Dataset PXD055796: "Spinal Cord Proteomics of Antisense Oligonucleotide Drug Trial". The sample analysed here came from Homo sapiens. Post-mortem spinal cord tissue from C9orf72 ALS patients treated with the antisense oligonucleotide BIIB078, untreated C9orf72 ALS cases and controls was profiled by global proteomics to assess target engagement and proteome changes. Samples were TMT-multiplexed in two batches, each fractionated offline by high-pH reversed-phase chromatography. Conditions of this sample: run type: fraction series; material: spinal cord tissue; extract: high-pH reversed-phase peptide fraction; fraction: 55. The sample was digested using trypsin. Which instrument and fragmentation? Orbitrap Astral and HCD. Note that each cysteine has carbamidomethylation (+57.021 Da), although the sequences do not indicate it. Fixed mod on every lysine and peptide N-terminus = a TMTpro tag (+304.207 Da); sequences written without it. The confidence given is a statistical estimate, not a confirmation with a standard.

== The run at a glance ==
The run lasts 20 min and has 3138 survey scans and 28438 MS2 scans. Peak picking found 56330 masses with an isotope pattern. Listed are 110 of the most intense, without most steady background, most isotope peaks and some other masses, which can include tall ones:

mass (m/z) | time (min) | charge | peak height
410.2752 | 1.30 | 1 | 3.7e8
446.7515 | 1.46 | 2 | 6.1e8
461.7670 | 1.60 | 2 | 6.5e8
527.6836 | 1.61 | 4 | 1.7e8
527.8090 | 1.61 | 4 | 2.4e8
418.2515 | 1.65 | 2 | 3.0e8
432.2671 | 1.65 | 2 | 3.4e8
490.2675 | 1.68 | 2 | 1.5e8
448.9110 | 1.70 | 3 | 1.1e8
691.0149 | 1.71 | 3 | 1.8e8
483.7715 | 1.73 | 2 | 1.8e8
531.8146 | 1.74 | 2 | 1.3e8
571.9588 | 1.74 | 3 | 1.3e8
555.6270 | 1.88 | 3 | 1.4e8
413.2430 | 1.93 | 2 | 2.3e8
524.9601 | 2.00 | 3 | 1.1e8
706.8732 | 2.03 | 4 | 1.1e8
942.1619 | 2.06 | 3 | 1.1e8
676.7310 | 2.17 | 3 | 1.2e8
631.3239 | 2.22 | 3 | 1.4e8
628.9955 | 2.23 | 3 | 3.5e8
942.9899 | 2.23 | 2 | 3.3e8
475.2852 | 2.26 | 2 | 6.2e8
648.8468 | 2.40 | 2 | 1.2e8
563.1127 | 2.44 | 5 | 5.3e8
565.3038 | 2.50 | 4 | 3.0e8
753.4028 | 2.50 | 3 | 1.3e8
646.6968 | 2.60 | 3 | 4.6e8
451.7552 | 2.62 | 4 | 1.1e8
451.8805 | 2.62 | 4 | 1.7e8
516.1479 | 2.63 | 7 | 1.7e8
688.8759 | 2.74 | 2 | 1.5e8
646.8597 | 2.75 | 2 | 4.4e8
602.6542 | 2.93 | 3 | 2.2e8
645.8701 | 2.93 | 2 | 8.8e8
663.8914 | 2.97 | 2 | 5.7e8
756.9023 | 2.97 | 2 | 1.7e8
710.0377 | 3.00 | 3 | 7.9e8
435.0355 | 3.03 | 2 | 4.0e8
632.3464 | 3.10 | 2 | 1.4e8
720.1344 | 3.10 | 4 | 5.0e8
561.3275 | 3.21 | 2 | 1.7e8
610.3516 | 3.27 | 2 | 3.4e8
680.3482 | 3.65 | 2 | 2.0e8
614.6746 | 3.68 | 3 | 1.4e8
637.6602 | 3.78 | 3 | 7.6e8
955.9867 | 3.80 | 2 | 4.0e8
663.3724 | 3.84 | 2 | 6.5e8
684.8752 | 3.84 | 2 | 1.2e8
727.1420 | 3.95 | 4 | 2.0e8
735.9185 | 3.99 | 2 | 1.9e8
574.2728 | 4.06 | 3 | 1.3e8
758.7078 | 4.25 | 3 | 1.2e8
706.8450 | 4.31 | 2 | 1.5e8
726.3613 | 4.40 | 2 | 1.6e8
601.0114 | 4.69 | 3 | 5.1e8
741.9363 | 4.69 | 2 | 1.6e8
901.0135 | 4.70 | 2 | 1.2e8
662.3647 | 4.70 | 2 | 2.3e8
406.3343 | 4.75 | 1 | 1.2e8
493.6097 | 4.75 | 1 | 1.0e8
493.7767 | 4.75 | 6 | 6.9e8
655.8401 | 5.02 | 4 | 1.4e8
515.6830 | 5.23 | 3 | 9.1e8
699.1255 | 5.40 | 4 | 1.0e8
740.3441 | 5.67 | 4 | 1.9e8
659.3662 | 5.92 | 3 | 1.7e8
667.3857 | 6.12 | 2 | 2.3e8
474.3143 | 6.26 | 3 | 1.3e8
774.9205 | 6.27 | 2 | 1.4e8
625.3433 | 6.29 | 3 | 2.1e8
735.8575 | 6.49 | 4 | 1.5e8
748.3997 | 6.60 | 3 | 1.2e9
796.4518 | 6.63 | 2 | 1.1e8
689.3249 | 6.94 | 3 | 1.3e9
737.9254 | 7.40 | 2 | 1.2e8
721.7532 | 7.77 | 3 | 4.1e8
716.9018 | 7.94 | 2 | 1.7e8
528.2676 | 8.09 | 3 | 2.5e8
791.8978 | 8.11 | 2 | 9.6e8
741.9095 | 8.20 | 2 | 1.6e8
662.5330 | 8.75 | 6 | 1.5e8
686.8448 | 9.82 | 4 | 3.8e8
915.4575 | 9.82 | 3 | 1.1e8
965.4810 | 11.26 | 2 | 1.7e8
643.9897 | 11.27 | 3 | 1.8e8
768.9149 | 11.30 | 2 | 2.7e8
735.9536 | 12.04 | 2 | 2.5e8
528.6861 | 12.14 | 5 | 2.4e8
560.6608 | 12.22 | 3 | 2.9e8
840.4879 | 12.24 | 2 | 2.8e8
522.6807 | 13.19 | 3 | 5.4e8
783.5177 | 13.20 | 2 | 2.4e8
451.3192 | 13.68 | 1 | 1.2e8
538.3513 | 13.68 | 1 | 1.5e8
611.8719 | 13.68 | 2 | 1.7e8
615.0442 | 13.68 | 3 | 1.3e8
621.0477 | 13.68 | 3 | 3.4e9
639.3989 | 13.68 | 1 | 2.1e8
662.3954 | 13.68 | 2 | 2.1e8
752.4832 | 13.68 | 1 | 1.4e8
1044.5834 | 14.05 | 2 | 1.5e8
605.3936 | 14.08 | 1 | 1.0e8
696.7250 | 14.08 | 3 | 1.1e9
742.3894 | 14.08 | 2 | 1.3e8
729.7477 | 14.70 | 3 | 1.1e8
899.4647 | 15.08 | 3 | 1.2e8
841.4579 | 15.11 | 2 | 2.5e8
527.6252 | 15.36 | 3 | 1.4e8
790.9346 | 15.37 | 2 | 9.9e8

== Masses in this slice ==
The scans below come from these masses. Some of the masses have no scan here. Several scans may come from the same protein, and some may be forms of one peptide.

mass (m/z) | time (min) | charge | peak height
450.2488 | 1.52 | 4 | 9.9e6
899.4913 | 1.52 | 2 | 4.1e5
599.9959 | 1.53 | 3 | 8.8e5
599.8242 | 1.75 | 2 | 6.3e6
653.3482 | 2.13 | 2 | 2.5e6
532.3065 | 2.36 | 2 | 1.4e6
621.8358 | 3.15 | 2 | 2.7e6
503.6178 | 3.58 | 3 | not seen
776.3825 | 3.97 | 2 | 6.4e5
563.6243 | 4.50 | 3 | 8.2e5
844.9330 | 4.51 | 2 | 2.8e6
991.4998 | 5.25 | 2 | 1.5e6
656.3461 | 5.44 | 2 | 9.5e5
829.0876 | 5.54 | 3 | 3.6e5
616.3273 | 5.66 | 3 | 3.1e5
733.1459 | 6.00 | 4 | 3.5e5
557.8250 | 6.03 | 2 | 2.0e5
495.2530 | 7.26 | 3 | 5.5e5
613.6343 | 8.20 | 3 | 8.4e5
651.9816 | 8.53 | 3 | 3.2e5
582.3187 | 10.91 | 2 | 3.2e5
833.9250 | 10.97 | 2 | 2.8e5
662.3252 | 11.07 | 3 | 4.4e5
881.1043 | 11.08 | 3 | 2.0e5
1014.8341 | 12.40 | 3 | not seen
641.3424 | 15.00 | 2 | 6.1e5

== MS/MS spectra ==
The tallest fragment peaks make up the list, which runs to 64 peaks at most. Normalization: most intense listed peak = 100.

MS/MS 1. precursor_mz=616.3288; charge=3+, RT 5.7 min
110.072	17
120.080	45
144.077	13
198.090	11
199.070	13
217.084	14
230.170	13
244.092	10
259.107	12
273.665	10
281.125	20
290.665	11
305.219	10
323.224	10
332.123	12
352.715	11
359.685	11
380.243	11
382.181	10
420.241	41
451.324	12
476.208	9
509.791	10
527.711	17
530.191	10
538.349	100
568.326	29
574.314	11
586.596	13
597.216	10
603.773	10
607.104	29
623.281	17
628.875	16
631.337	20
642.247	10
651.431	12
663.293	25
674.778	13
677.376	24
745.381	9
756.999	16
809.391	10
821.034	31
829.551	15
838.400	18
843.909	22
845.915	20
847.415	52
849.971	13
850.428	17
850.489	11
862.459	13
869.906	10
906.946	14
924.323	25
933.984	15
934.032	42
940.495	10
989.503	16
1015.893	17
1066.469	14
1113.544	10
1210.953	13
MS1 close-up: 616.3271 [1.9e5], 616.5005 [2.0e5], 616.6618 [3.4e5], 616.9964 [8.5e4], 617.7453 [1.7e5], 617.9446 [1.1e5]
Ions assigned: 120.080 is imm. F; 420.241 is b1+; 451.324 is y1+; 538.349 is y2+; 574.314 is b3+; 631.337 is b4+; 651.431 is y3+; 847.415 is b6+
Interpretation: DPGGSEFDSISK 99%
Protein: Protein ILRUN (ILRUN, Q9H6K1)

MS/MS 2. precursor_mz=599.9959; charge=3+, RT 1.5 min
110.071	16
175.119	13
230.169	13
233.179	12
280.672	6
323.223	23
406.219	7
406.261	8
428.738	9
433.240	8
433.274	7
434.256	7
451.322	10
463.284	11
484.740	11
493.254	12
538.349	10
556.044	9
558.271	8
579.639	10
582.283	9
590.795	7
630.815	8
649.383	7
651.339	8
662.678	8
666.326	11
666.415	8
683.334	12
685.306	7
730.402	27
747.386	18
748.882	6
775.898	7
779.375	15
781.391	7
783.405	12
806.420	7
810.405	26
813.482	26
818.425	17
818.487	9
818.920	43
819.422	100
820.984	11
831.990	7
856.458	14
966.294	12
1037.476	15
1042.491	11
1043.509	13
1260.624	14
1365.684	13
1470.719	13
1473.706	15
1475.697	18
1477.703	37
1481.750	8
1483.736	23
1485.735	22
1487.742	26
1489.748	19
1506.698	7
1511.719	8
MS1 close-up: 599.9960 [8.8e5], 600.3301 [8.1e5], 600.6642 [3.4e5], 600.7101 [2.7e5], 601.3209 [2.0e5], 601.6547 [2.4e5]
Ions assigned: 110.071 is imm. H; 406.261 is a1+; 428.738 is b4++; 434.256 is b1+; 451.322 is y1+; 484.740 is b5-NH3++; 493.254 is b5++; 538.349 is y2+; 558.271 is b6-NH3++; 630.815 is b7++; 649.383 is y3-NH3+; 666.415 is y3+; 813.482 is y4+; 856.458 is b4+; 1260.624 is b7+
Interpretation: EREHEFQSK 99%
Protein: V-type proton ATPase subunit G 2 (ATP6V1G2, O95670)

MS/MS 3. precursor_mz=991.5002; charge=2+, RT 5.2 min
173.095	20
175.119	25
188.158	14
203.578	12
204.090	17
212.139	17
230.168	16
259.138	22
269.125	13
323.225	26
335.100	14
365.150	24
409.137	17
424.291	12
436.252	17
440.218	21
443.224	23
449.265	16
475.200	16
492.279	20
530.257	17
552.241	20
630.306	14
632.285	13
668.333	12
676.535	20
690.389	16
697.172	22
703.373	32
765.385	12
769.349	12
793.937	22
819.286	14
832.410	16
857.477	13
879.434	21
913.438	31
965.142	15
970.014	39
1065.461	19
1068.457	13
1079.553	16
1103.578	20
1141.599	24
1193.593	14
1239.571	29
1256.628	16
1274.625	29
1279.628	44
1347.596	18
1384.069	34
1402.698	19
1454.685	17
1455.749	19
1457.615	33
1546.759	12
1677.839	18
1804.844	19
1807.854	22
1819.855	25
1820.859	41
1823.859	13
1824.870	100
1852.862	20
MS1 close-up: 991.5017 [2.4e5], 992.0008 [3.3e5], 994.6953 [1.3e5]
Ions assigned: 175.119 is y1+; 259.138 is y2-NH3+; 436.252 is b1+; 443.224 is y8-H2O++; 703.373 is y6+; 765.385 is b5+; 832.410 is y7+; 879.434 is b6+; 1079.553 is b8+; 1103.578 is y10+; 1256.628 is y12-H2O+; 1274.625 is y12+; 1279.628 is b10+; 1402.698 is y13+; 1546.759 is y15+; 1807.854 is b15+
Interpretation: MGSQGNLSAEVEQATR 99%
Protein: V-type proton ATPase subunit G 2 (ATP6V1G2, O95670)

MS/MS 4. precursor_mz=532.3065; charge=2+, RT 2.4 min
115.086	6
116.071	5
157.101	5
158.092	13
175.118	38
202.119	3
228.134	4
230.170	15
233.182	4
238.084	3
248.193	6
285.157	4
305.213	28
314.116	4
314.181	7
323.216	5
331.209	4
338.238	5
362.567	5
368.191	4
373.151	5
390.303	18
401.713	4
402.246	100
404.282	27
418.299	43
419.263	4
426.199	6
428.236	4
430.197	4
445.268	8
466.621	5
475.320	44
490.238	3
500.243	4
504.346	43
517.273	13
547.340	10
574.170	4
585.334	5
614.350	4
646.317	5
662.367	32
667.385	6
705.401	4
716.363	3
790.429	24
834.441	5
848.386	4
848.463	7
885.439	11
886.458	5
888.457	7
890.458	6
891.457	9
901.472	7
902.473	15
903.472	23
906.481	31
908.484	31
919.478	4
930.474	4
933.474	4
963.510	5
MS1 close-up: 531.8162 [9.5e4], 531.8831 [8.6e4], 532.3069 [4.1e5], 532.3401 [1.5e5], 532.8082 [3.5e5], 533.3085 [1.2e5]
Ions assigned: 158.092 is y1-NH3+; 175.118 is y1+; 228.134 is internal AGV; 305.213 is cleaved tag; 314.181 is y3-NH3+; 331.209 is y3+; 390.303 is a1+; 402.246 is y4+; 418.299 is b1+; 500.243 is y5-NH3+; 517.273 is y5+; 547.340 is b2+; 646.317 is y6+; 662.367 is b3+; 790.429 is b5+
Interpretation: LEDAGVR 99%
Protein: Ribonuclease inhibitor (RNH1, P13489)

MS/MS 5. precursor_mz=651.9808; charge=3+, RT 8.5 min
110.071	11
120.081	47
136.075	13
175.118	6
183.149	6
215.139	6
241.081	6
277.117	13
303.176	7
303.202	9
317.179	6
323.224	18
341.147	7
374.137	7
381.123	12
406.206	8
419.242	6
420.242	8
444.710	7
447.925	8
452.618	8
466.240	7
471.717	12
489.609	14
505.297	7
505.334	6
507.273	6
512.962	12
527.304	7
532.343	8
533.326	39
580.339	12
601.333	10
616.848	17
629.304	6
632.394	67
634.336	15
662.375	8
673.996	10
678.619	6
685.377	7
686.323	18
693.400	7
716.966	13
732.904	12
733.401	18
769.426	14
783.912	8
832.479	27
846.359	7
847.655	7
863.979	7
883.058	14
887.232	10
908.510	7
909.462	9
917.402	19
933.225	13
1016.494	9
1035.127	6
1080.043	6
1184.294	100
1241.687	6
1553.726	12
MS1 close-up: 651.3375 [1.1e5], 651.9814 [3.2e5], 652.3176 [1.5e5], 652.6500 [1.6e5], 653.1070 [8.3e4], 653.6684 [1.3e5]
Ions assigned: 120.081 is imm. F; 136.075 is imm. Y; 175.118 is y1+; 303.176 is y2+; 381.123 is internal CGY; 420.242 is b1+; 466.240 is y3+; 505.334 is a2+; 533.326 is b2+; 629.304 is y4+; 632.394 is b3+; 686.323 is y5+; 846.359 is y6+; 908.510 is b5+; 917.402 is y7+
Interpretation: DLVFEEACGYYQR 99%
Protein: BLOC-2 complex member HPS6 (HPS6, Q86YV9)

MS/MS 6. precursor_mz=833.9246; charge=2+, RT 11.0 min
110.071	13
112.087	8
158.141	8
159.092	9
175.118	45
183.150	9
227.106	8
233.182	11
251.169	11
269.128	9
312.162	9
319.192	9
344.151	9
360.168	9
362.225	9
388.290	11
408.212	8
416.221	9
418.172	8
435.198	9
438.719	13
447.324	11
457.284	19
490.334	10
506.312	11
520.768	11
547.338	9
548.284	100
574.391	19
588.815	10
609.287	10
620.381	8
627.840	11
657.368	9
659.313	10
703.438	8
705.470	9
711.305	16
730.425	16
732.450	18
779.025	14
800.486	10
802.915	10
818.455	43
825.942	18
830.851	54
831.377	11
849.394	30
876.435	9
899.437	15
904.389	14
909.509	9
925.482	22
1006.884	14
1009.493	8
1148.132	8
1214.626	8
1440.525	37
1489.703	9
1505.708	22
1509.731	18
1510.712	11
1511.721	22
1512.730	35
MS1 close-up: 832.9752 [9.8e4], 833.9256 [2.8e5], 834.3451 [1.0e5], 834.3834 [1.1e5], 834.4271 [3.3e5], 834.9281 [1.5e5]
Ions assigned: 112.087 is imm. R-NH3; 159.092 is imm. W; 175.118 is y1+; 418.172 is y3-NH3+; 435.198 is y3+; 447.324 is a2+; 548.284 is y4+; 574.391 is b3+; 703.438 is b4+; 818.455 is b5+; 831.377 is y6-H2O+; 849.394 is y6+; 1214.626 is b8-H2O+
Interpretation: GIVEDWDLMER 99%
Protein: Actin-related protein 3 (ACTR3, P61158)

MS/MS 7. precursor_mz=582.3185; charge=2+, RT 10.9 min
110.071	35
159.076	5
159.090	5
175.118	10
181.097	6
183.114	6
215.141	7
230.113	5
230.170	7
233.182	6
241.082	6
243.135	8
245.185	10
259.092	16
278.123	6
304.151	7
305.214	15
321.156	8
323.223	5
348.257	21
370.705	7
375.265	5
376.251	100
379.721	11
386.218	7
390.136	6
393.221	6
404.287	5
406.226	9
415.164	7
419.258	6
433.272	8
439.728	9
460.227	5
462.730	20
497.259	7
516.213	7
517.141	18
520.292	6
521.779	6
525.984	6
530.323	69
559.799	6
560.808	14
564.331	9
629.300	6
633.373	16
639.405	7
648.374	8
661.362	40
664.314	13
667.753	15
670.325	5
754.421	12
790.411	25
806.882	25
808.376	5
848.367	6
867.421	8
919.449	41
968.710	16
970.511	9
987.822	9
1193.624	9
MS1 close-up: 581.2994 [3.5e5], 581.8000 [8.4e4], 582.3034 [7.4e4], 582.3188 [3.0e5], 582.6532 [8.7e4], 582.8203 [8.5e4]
Ions assigned: 245.185 is y2+; 305.214 is cleaved tag; 348.257 is a1+; 376.251 is b1+; 415.164 is internal PGME; 530.323 is b3+; 633.373 is a4+; 661.362 is b4+; 790.411 is b5+; 919.449 is b6+
Interpretation: APGMEELI 95%
Protein: Tight junction protein 2 (TJP2, Q9UDY2)

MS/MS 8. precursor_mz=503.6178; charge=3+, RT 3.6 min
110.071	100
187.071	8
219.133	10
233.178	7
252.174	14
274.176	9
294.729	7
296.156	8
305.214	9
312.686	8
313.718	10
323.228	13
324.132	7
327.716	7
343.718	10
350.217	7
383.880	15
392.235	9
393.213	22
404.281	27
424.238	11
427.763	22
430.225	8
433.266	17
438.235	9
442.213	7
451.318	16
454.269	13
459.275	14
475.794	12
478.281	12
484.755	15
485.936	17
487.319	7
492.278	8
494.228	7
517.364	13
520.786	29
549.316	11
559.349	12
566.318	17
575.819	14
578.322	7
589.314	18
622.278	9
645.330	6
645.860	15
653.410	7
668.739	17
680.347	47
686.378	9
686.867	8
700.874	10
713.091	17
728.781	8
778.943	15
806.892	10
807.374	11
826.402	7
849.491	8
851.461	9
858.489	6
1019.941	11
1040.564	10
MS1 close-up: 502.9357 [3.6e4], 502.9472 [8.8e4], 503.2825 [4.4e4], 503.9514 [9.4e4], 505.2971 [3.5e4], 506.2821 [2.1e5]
Ions assigned: 110.071 is imm. H; 219.133 is y2+; 305.214 is cleaved tag; 324.132 is internal EGH; 327.716 is b3++; 350.217 is internal HIV; 392.235 is b4++; 404.281 is b1+; 492.278 is b6++; 517.364 is b2+; 520.786 is b7++; 589.314 is b8++; 645.860 is b9++; 686.378 is b10-H2O++; 1040.564 is b7+
Interpretation: VLHEAEGHIVT 99%
Protein: Small nuclear ribonucleoprotein Sm D3 (SNRPD3, P62318)

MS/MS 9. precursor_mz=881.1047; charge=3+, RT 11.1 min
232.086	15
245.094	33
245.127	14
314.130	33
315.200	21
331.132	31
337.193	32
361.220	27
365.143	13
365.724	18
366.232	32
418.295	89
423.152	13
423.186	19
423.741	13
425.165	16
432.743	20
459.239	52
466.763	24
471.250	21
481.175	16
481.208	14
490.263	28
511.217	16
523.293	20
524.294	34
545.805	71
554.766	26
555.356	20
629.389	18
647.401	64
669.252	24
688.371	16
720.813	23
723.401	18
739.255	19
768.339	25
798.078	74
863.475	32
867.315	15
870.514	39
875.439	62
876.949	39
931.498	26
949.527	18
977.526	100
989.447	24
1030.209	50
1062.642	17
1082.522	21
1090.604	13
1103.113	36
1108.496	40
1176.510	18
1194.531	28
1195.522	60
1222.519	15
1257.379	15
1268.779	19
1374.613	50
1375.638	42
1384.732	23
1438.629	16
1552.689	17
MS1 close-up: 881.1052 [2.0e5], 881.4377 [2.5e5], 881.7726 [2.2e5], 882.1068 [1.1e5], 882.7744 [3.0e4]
Ions assigned: 245.127 is y2-NH3+; 361.220 is y3+; 418.295 is b1+; 490.263 is y4+; 629.389 is b3-H2O+; 647.401 is b3+; 863.475 is b5+; 875.439 is precursor-NH3+++; 949.527 is a6+; 977.526 is b6+; 989.447 is y17-NH3++; 1090.604 is b7+; 1176.510 is y10-H2O+; 1194.531 is y10+; 1374.613 is y12-CH4SO+; 1438.629 is y12+
Interpretation: LQTTDNLLPM[+15.9949]SPEEFDEVSR 90%
Protein: Signal transducer and activator of transcription 1-alpha/beta (STAT1, P42224)

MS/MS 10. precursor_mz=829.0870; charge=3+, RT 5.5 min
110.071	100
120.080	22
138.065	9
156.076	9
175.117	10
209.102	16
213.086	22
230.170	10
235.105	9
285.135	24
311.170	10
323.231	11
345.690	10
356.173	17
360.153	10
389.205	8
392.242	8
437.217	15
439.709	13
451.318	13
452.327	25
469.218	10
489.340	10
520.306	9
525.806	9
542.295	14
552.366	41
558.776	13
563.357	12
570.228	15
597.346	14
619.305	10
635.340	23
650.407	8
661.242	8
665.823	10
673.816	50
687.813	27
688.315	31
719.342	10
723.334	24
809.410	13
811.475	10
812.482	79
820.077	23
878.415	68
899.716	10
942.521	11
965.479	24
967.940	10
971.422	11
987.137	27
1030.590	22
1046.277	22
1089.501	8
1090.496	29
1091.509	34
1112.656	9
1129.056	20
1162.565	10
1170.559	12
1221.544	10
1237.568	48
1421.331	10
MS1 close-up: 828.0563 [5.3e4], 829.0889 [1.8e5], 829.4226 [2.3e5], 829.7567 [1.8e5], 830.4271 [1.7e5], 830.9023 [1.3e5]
Ions assigned: 110.071 is imm. H; 120.080 is imm. F; 356.173 is internal FHA; 360.153 is internal PDF; 392.242 is b1+; 451.318 is y1+; 520.306 is b2+; 552.366 is y2+; 635.340 is b3+; 687.813 is b10++; 688.315 is b10++ isotope; 723.334 is b11++; 812.482 is y4+; 878.415 is b6+; 1090.496 is b8+; 1091.509 is b8+ isotope; 1237.568 is b9+
Interpretation: SQN[+0.9840]GGEPDFHAVEPYTK 98%
Protein: Signal transducer and activator of transcription 1-alpha/beta (STAT1, P42224)

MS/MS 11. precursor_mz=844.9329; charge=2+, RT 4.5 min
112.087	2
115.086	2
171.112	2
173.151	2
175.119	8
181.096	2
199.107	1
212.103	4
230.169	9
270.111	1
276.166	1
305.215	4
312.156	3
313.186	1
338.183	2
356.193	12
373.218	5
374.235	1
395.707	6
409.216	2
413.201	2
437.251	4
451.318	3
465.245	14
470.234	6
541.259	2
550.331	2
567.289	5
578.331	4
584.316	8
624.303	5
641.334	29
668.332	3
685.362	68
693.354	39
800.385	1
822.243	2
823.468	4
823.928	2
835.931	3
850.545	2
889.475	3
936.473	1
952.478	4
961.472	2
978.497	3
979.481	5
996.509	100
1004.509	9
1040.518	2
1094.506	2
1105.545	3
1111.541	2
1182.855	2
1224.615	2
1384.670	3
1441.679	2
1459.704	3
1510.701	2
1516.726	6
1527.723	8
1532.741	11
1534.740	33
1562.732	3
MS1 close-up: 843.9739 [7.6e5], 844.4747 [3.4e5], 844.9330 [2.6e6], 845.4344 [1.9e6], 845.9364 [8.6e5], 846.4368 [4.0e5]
Ions assigned: 112.087 is imm. R-NH3; 171.112 is internal TP-CO; 175.119 is y1+; 181.096 is internal TP-H2O; 199.107 is internal TP; 212.103 is internal PN; 276.166 is y2+; 305.215 is cleaved tag; 312.156 is internal DPV; 356.193 is y3-NH3+; 373.218 is y3+; 413.201 is internal PVDT; 437.251 is a1+; 465.245 is b1+; 470.234 is y4-NH3+; 550.331 is a2+; 567.289 is y5-NH3+; 578.331 is b2+; 584.316 is y5+; 668.332 is y6-NH3+; 685.362 is y6+; 693.354 is b3+; 800.385 is y7+; 835.931 is precursor-H2O++; 889.475 is b5+; 978.497 is y9-H2O+; 979.481 is y9-NH3+; 996.509 is y9+; 1004.509 is b6+; 1094.506 is y10-NH3+; 1105.545 is b7+; 1111.541 is y10+; 1224.615 is y11+
Interpretation: CLDPVDTPNPTR 99%
Protein: Antileukoproteinase (SLPI, P03973)

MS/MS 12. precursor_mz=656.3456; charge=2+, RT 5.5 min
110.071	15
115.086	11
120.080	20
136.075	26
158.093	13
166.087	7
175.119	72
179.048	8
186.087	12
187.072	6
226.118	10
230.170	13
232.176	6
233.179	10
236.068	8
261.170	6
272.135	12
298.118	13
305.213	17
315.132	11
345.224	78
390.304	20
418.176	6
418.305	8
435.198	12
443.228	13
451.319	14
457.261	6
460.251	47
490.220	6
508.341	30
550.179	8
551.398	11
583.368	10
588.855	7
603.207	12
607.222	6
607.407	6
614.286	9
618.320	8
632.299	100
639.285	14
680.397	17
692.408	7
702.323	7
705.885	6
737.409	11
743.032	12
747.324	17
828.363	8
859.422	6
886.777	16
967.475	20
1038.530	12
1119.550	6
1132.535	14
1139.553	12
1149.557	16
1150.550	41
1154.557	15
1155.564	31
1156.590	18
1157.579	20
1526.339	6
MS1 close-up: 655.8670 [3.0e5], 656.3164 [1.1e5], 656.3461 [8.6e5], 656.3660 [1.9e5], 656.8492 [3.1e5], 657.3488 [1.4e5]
Ions assigned: 120.080 is imm. F; 158.093 is y1-NH3+; 175.119 is y1+; 187.072 is internal DA; 305.213 is cleaved tag; 345.224 is y3+; 390.304 is a1+; 418.305 is b1+; 443.228 is y4-NH3+; 460.251 is y4+; 614.286 is y6-H2O+; 632.299 is y6+; 680.397 is b3+; 737.409 is b4+; 747.324 is y7+; 967.475 is b6+; 1119.550 is b8-H2O+
Interpretation: IFDGDDAVR 99%
Protein: Diacylglycerol kinase theta (DGKQ, P52824)

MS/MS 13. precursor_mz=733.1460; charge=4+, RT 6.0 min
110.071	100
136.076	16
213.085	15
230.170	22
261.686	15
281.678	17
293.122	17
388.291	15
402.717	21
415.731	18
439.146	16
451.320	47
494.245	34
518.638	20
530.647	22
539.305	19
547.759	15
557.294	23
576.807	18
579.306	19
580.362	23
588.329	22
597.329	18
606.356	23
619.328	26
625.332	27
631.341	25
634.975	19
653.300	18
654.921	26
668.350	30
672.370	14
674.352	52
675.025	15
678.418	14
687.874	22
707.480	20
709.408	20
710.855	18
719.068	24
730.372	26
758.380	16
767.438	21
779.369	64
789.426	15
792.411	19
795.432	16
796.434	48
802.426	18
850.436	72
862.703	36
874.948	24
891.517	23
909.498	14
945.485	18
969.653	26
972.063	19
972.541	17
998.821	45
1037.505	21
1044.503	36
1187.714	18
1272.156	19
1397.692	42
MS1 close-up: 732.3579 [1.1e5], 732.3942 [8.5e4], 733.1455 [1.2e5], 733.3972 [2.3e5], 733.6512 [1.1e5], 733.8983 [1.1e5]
Ions assigned: 110.071 is imm. H; 281.678 is y2-H2O++; 451.320 is y1+; 494.245 is b6++; 580.362 is y2+; 588.329 is b10+++; 606.356 is b3+; 631.341 is b11+++; 674.352 is b12+++; 709.408 is y3+; 796.434 is y4+; 850.436 is b5+; 891.517 is y5-H2O+; 972.063 is y11++; 1397.692 is y9+
Interpretation: MAVEDHLKTEEELSEEK 99%
Protein: [F-actin]-monooxygenase MICAL3 (MICAL3, Q7RTP6)

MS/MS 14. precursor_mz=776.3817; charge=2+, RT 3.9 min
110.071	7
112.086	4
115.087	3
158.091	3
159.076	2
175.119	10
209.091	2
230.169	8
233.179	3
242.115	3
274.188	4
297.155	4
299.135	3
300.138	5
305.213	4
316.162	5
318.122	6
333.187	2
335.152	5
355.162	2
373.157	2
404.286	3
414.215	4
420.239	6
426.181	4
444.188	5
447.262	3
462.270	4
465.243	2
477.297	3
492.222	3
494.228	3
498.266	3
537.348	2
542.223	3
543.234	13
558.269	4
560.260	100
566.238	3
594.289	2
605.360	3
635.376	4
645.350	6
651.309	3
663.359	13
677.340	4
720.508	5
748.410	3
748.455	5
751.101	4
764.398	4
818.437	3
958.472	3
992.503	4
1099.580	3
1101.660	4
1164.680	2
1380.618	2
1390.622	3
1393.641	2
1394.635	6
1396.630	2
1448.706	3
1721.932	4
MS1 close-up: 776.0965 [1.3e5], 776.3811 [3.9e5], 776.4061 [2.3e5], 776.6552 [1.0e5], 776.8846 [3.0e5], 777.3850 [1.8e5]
Ions assigned: 112.086 is imm. R-NH3; 158.091 is y1-NH3+; 175.119 is y1+; 305.213 is cleaved tag; 318.122 is y2-NH3+; 335.152 is y2+; 465.243 is b1+; 543.234 is y4-NH3+; 560.260 is y4+; 594.289 is b2+; 651.309 is b3+; 764.398 is b4+; 958.472 is y8+; 992.503 is b6+
Interpretation: CEGLLDPQCR 99%
Protein: Ribonuclease inhibitor (RNH1, P13489)

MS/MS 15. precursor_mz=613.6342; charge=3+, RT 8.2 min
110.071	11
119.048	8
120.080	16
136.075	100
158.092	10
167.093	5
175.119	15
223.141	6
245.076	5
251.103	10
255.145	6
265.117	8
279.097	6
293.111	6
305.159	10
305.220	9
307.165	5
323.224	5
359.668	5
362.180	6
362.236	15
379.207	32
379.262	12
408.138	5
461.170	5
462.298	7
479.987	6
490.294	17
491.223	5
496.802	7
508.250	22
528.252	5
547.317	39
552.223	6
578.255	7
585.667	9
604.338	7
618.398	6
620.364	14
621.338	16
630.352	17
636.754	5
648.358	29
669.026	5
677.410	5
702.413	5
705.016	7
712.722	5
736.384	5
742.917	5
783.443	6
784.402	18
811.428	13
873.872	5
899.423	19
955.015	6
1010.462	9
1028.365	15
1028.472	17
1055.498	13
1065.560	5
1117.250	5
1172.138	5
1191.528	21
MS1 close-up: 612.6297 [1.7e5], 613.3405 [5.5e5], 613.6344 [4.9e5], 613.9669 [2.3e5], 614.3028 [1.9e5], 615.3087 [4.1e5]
Ions assigned: 120.080 is imm. F; 136.075 is imm. Y; 158.092 is y1-NH3+; 175.119 is y1+; 245.076 is internal ED; 251.103 is internal DY-CO; 265.117 is internal TY; 279.097 is internal DY; 293.111 is internal YE; 305.159 is y2-NH3+; 362.180 is y3-NH3+; 362.236 is b1+; 379.207 is y3+; 408.138 is internal YED; 462.298 is a2+; 490.294 is b2+; 491.223 is y4-NH3+; 508.250 is y4+; 547.317 is b3+; 621.338 is y5+; 630.352 is b4-H2O+; 648.358 is b4+; 784.402 is y6+; 811.428 is b5+; 899.423 is y7+; 1010.462 is y8-H2O+; 1028.472 is y8+; 1055.498 is b7+; 1191.528 is y9+
Interpretation: GQGTYEDYLEGFR 99%
Protein: Myosin light chain 6B (MYL6B, P14649)

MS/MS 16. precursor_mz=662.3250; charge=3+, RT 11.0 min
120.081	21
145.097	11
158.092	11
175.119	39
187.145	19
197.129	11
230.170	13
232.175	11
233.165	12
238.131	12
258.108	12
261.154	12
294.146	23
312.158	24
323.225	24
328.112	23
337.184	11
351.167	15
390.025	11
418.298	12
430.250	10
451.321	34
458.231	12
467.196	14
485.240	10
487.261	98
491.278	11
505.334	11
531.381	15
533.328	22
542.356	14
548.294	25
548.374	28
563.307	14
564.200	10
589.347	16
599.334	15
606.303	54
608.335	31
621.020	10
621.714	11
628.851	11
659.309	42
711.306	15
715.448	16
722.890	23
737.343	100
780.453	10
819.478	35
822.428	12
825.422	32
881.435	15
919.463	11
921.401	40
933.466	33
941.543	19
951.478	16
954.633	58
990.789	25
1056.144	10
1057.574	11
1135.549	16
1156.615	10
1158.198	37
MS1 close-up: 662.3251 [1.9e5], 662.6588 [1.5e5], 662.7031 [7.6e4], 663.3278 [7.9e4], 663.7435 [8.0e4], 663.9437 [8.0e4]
Ions assigned: 120.081 is imm. F; 158.092 is y1-NH3+; 175.119 is y1+; 487.261 is y5+; 491.278 is b2+; 606.303 is b3+; 659.309 is y7+; 737.343 is b4+; 921.401 is y9+; 933.466 is b6-H2O+; 951.478 is b6+
Interpretation: EGDMLTLFDGDGPSAR 99%
Protein: Seizure 6-like protein 2 (SEZ6L2, Q6UXD5)

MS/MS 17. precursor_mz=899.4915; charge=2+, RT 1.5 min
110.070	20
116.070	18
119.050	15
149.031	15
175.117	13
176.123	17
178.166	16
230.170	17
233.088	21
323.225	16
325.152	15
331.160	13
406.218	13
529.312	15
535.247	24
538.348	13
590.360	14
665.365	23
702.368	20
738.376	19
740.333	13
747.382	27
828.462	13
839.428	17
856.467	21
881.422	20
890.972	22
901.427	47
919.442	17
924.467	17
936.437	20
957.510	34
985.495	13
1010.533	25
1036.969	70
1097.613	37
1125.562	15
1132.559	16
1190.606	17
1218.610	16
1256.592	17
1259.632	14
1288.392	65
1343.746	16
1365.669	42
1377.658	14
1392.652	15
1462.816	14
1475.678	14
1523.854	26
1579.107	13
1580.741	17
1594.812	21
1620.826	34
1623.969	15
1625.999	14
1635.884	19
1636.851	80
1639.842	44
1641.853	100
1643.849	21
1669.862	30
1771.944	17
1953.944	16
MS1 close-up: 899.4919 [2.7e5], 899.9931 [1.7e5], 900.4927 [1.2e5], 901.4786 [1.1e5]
Ions assigned: 110.070 is imm. H; 538.348 is y2+; 590.360 is b2+; 702.368 is b3-NH3+; 828.462 is a4+; 839.428 is b4-NH3+; 856.467 is b4+; 890.972 is precursor-NH3++; 985.495 is b5+; 1132.559 is b6+; 1190.606 is y7-H2O+
Interpretation: EREHEFQSK 90%
Protein: V-type proton ATPase subunit G 2 (ATP6V1G2, O95670)

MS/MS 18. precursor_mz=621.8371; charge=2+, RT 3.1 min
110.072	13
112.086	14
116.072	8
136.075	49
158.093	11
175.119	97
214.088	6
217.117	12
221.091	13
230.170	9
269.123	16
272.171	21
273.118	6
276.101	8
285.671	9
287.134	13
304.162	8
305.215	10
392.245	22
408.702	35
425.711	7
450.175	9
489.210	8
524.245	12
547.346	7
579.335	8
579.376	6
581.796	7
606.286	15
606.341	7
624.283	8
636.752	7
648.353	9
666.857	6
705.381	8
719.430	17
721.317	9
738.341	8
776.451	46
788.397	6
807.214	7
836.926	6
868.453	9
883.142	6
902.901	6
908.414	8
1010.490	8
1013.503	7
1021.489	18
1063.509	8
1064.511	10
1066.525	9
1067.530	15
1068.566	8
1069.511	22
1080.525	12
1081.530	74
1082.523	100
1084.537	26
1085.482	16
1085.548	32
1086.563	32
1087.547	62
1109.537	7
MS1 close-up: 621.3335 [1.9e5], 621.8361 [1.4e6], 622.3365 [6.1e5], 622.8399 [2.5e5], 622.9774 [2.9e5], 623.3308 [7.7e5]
Ions assigned: 112.086 is imm. R-NH3; 136.075 is imm. Y; 158.093 is y1-NH3+; 175.119 is y1+; 287.134 is y2-NH3+; 304.162 is y2+; 305.215 is cleaved tag; 392.245 is b1+; 524.245 is y4+; 606.286 is y5-NH3+; 719.430 is b4+; 721.317 is y6-NH3+; 738.341 is y6+; 776.451 is b5+; 1068.566 is b7+
Interpretation: SIDVGYER 99%
Protein: Actin-related protein 3 (ACTR3, P61158)

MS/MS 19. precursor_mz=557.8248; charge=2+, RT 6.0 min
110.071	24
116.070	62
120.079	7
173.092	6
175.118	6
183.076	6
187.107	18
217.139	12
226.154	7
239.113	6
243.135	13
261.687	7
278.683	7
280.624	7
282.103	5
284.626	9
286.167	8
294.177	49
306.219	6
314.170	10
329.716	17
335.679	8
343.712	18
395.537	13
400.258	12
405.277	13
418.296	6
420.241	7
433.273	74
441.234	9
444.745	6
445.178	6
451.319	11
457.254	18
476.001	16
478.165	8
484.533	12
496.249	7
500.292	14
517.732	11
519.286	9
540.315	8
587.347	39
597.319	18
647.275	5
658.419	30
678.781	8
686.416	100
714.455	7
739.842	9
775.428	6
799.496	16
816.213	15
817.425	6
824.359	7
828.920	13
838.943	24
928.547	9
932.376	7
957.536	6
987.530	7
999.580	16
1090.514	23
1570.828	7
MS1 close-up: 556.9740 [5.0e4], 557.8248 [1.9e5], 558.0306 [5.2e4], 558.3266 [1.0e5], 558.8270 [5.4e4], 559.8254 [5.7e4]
Ions assigned: 116.070 is y1+; 187.107 is y2+; 314.170 is internal LEA; 405.277 is a1+; 433.273 is b1+; 587.347 is b3+; 658.419 is a4+; 686.416 is b4+; 799.496 is b5+; 928.547 is b6+; 999.580 is b7+
Interpretation: QPGVLEAP 99%
Protein: Mitogen-activated protein kinase 3 (MAPK3, P27361)

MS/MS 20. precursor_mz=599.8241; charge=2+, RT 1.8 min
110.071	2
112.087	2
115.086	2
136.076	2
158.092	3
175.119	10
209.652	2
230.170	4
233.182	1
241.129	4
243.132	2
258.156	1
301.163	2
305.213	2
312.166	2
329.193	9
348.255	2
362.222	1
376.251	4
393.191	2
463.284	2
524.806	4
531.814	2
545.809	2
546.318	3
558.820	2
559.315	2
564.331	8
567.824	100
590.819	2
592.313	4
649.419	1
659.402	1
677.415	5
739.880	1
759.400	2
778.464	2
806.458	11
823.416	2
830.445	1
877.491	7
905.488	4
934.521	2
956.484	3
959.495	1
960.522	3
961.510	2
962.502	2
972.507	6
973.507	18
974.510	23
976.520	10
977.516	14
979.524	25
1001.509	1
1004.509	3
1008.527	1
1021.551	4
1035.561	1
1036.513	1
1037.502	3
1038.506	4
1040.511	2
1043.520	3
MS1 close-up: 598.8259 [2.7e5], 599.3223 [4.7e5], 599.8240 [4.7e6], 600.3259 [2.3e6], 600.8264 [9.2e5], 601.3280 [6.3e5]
Ions assigned: 112.087 is imm. R-NH3; 158.092 is y1-NH3+; 175.119 is y1+; 258.156 is y2-CH4SO+; 305.213 is cleaved tag; 329.193 is y3-CH4SO+; 348.255 is a1+; 376.251 is b1+; 393.191 is y3+; 463.284 is b2+; 546.318 is b3-H2O+; 564.331 is b3+; 567.824 is precursor-CH4SO++; 590.819 is precursor-H2O++; 649.419 is a4+; 659.402 is b4-H2O+; 677.415 is b4+; 759.400 is y7-CH4SO+; 778.464 is a5+; 806.458 is b5+; 877.491 is b6+
Interpretation: ASTLEAM[+15.9949]R 99%
Protein: Mitogen-activated protein kinase 3 (MAPK3, P27361)

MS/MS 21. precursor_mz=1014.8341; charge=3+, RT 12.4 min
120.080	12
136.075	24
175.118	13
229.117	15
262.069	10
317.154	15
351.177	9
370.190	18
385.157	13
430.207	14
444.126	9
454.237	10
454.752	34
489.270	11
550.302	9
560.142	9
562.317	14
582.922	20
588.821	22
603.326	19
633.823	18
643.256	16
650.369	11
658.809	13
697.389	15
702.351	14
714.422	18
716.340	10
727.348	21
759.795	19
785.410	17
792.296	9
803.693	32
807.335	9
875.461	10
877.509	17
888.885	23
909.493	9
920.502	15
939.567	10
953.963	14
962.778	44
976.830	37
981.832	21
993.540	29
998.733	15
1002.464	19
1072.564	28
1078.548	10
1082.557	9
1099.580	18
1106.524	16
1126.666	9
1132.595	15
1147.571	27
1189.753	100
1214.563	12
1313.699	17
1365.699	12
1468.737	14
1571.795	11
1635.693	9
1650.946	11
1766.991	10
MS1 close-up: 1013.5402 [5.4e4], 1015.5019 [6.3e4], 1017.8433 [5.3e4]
Ions assigned: 120.080 is imm. F; 136.075 is imm. Y; 175.118 is y1+; 550.302 is y10++; 727.348 is y13-H2O++; 909.493 is b5+; 1072.564 is b6+; 1082.557 is y10-NH3+; 1099.580 is y10+; 1571.795 is b10+
Interpretation: LEYQAYELQECPDPEPFANGIVR 60%
Protein: Isoform 2 of CUB and sushi domain-containing protein 2 (CSMD2, Q7Z408-2) (or a close relative), if the peptide is right

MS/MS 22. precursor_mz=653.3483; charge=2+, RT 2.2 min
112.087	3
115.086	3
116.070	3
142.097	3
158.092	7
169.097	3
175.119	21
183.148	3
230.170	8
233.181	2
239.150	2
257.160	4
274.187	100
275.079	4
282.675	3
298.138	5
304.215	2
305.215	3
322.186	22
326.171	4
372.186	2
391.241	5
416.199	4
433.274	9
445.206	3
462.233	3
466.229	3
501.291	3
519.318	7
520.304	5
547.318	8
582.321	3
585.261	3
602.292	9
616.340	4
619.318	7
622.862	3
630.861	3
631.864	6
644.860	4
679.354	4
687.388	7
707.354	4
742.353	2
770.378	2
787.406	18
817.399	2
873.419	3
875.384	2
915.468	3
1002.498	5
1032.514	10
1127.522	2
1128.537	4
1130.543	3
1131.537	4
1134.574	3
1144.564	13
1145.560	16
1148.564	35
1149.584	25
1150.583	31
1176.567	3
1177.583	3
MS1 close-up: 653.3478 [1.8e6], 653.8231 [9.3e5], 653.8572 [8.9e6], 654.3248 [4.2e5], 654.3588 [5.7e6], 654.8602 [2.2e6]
Ions assigned: 112.087 is imm. R-NH3; 158.092 is y1-NH3+; 175.119 is y1+; 257.160 is y2-NH3+; 274.187 is y2+; 305.215 is cleaved tag; 326.171 is internal PID; 372.186 is y3-NH3+; 433.274 is b1+; 519.318 is a2+; 547.318 is b2+; 582.321 is y5-NH3+; 679.354 is a3+; 707.354 is b3+; 742.353 is y6-NH3+; 873.419 is y7+; 1032.514 is b6+
Interpretation: QNCPIDVR 95%
Protein: Actin-related protein 3 (ACTR3, P61158) (or a close relative)

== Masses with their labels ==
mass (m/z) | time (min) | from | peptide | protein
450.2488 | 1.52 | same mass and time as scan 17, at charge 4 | EREHEFQSK | ATP6V1G2
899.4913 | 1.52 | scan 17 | EREHEFQSK | ATP6V1G2
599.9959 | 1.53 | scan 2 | EREHEFQSK | ATP6V1G2
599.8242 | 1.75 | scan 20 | ASTLEAM[+15.9949]R | MAPK3
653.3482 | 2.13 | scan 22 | QNCPIDVR | ACTR3 (or a close relative)
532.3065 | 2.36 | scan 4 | LEDAGVR | RNH1
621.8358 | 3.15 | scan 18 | SIDVGYER | ACTR3
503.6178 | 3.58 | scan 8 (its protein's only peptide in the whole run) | VLHEAEGHIVT | SNRPD3 (rests on one peptide)
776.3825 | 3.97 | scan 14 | CEGLLDPQCR | RNH1
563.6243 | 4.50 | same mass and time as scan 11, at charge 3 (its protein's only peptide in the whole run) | CLDPVDTPNPTR | SLPI (rests on one peptide)
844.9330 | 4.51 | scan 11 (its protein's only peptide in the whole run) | CLDPVDTPNPTR | SLPI (rests on one peptide)
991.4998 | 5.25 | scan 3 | MGSQGNLSAEVEQATR | ATP6V1G2
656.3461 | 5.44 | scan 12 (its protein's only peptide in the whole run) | IFDGDDAVR | DGKQ (rests on one peptide)
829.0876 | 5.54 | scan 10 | SQN[+0.9840]GGEPDFHAVEPYTK | STAT1
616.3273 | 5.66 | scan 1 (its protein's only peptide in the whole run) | DPGGSEFDSISK | ILRUN (rests on one peptide)
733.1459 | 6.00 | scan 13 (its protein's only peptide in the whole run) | MAVEDHLKTEEELSEEK | MICAL3 (rests on one peptide)
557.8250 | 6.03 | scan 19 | QPGVLEAP | MAPK3
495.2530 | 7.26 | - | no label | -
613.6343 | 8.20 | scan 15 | GQGTYEDYLEGFR | MYL6B
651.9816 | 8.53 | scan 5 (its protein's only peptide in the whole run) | DLVFEEACGYYQR | HPS6 (rests on one peptide)
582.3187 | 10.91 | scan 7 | APGMEELI | TJP2
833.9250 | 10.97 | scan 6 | GIVEDWDLMER | ACTR3
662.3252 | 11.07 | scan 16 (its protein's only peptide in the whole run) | EGDMLTLFDGDGPSAR | SEZ6L2 (rests on one peptide)
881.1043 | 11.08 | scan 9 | LQTTDNLLPM[+15.9949]SPEEFDEVSR | STAT1
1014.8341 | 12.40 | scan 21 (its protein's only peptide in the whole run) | LEYQAYELQECPDPEPFANGIVR (uncertain) | CSMD2 (or a close relative), if the peptide is right (rests on one peptide)
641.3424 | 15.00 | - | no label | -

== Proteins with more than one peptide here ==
- Scans 2, 3 and 17: 2 peptides of V-type proton ATPase subunit G 2 (ATP6V1G2, O95670). These scans cover residues 50-58 and 63-78 of its 118 residues.
- Scans 4 and 14: 2 peptides of Ribonuclease inhibitor (RNH1, P13489). These scans cover residues 134-143 and 353-359 of its 461 residues.
- Scans 6, 18 and 22: 3 peptides of Actin-related protein 3 (ACTR3, P61158). These scans cover residues 81-91, 268-275 and 305-312 of its 418 residues. 1 of the peptides could also come from a close relative.
- Scans 9 and 10: 2 peptides of Signal transducer and activator of transcription 1-alpha/beta (STAT1, P42224). These scans cover residues 620-636 and 717-736 of its 750 residues.
- Scans 19 and 20: 2 peptides of Mitogen-activated protein kinase 3 (MAPK3, P27361). These scans cover residues 109-116 and 372-379 of its 379 residues.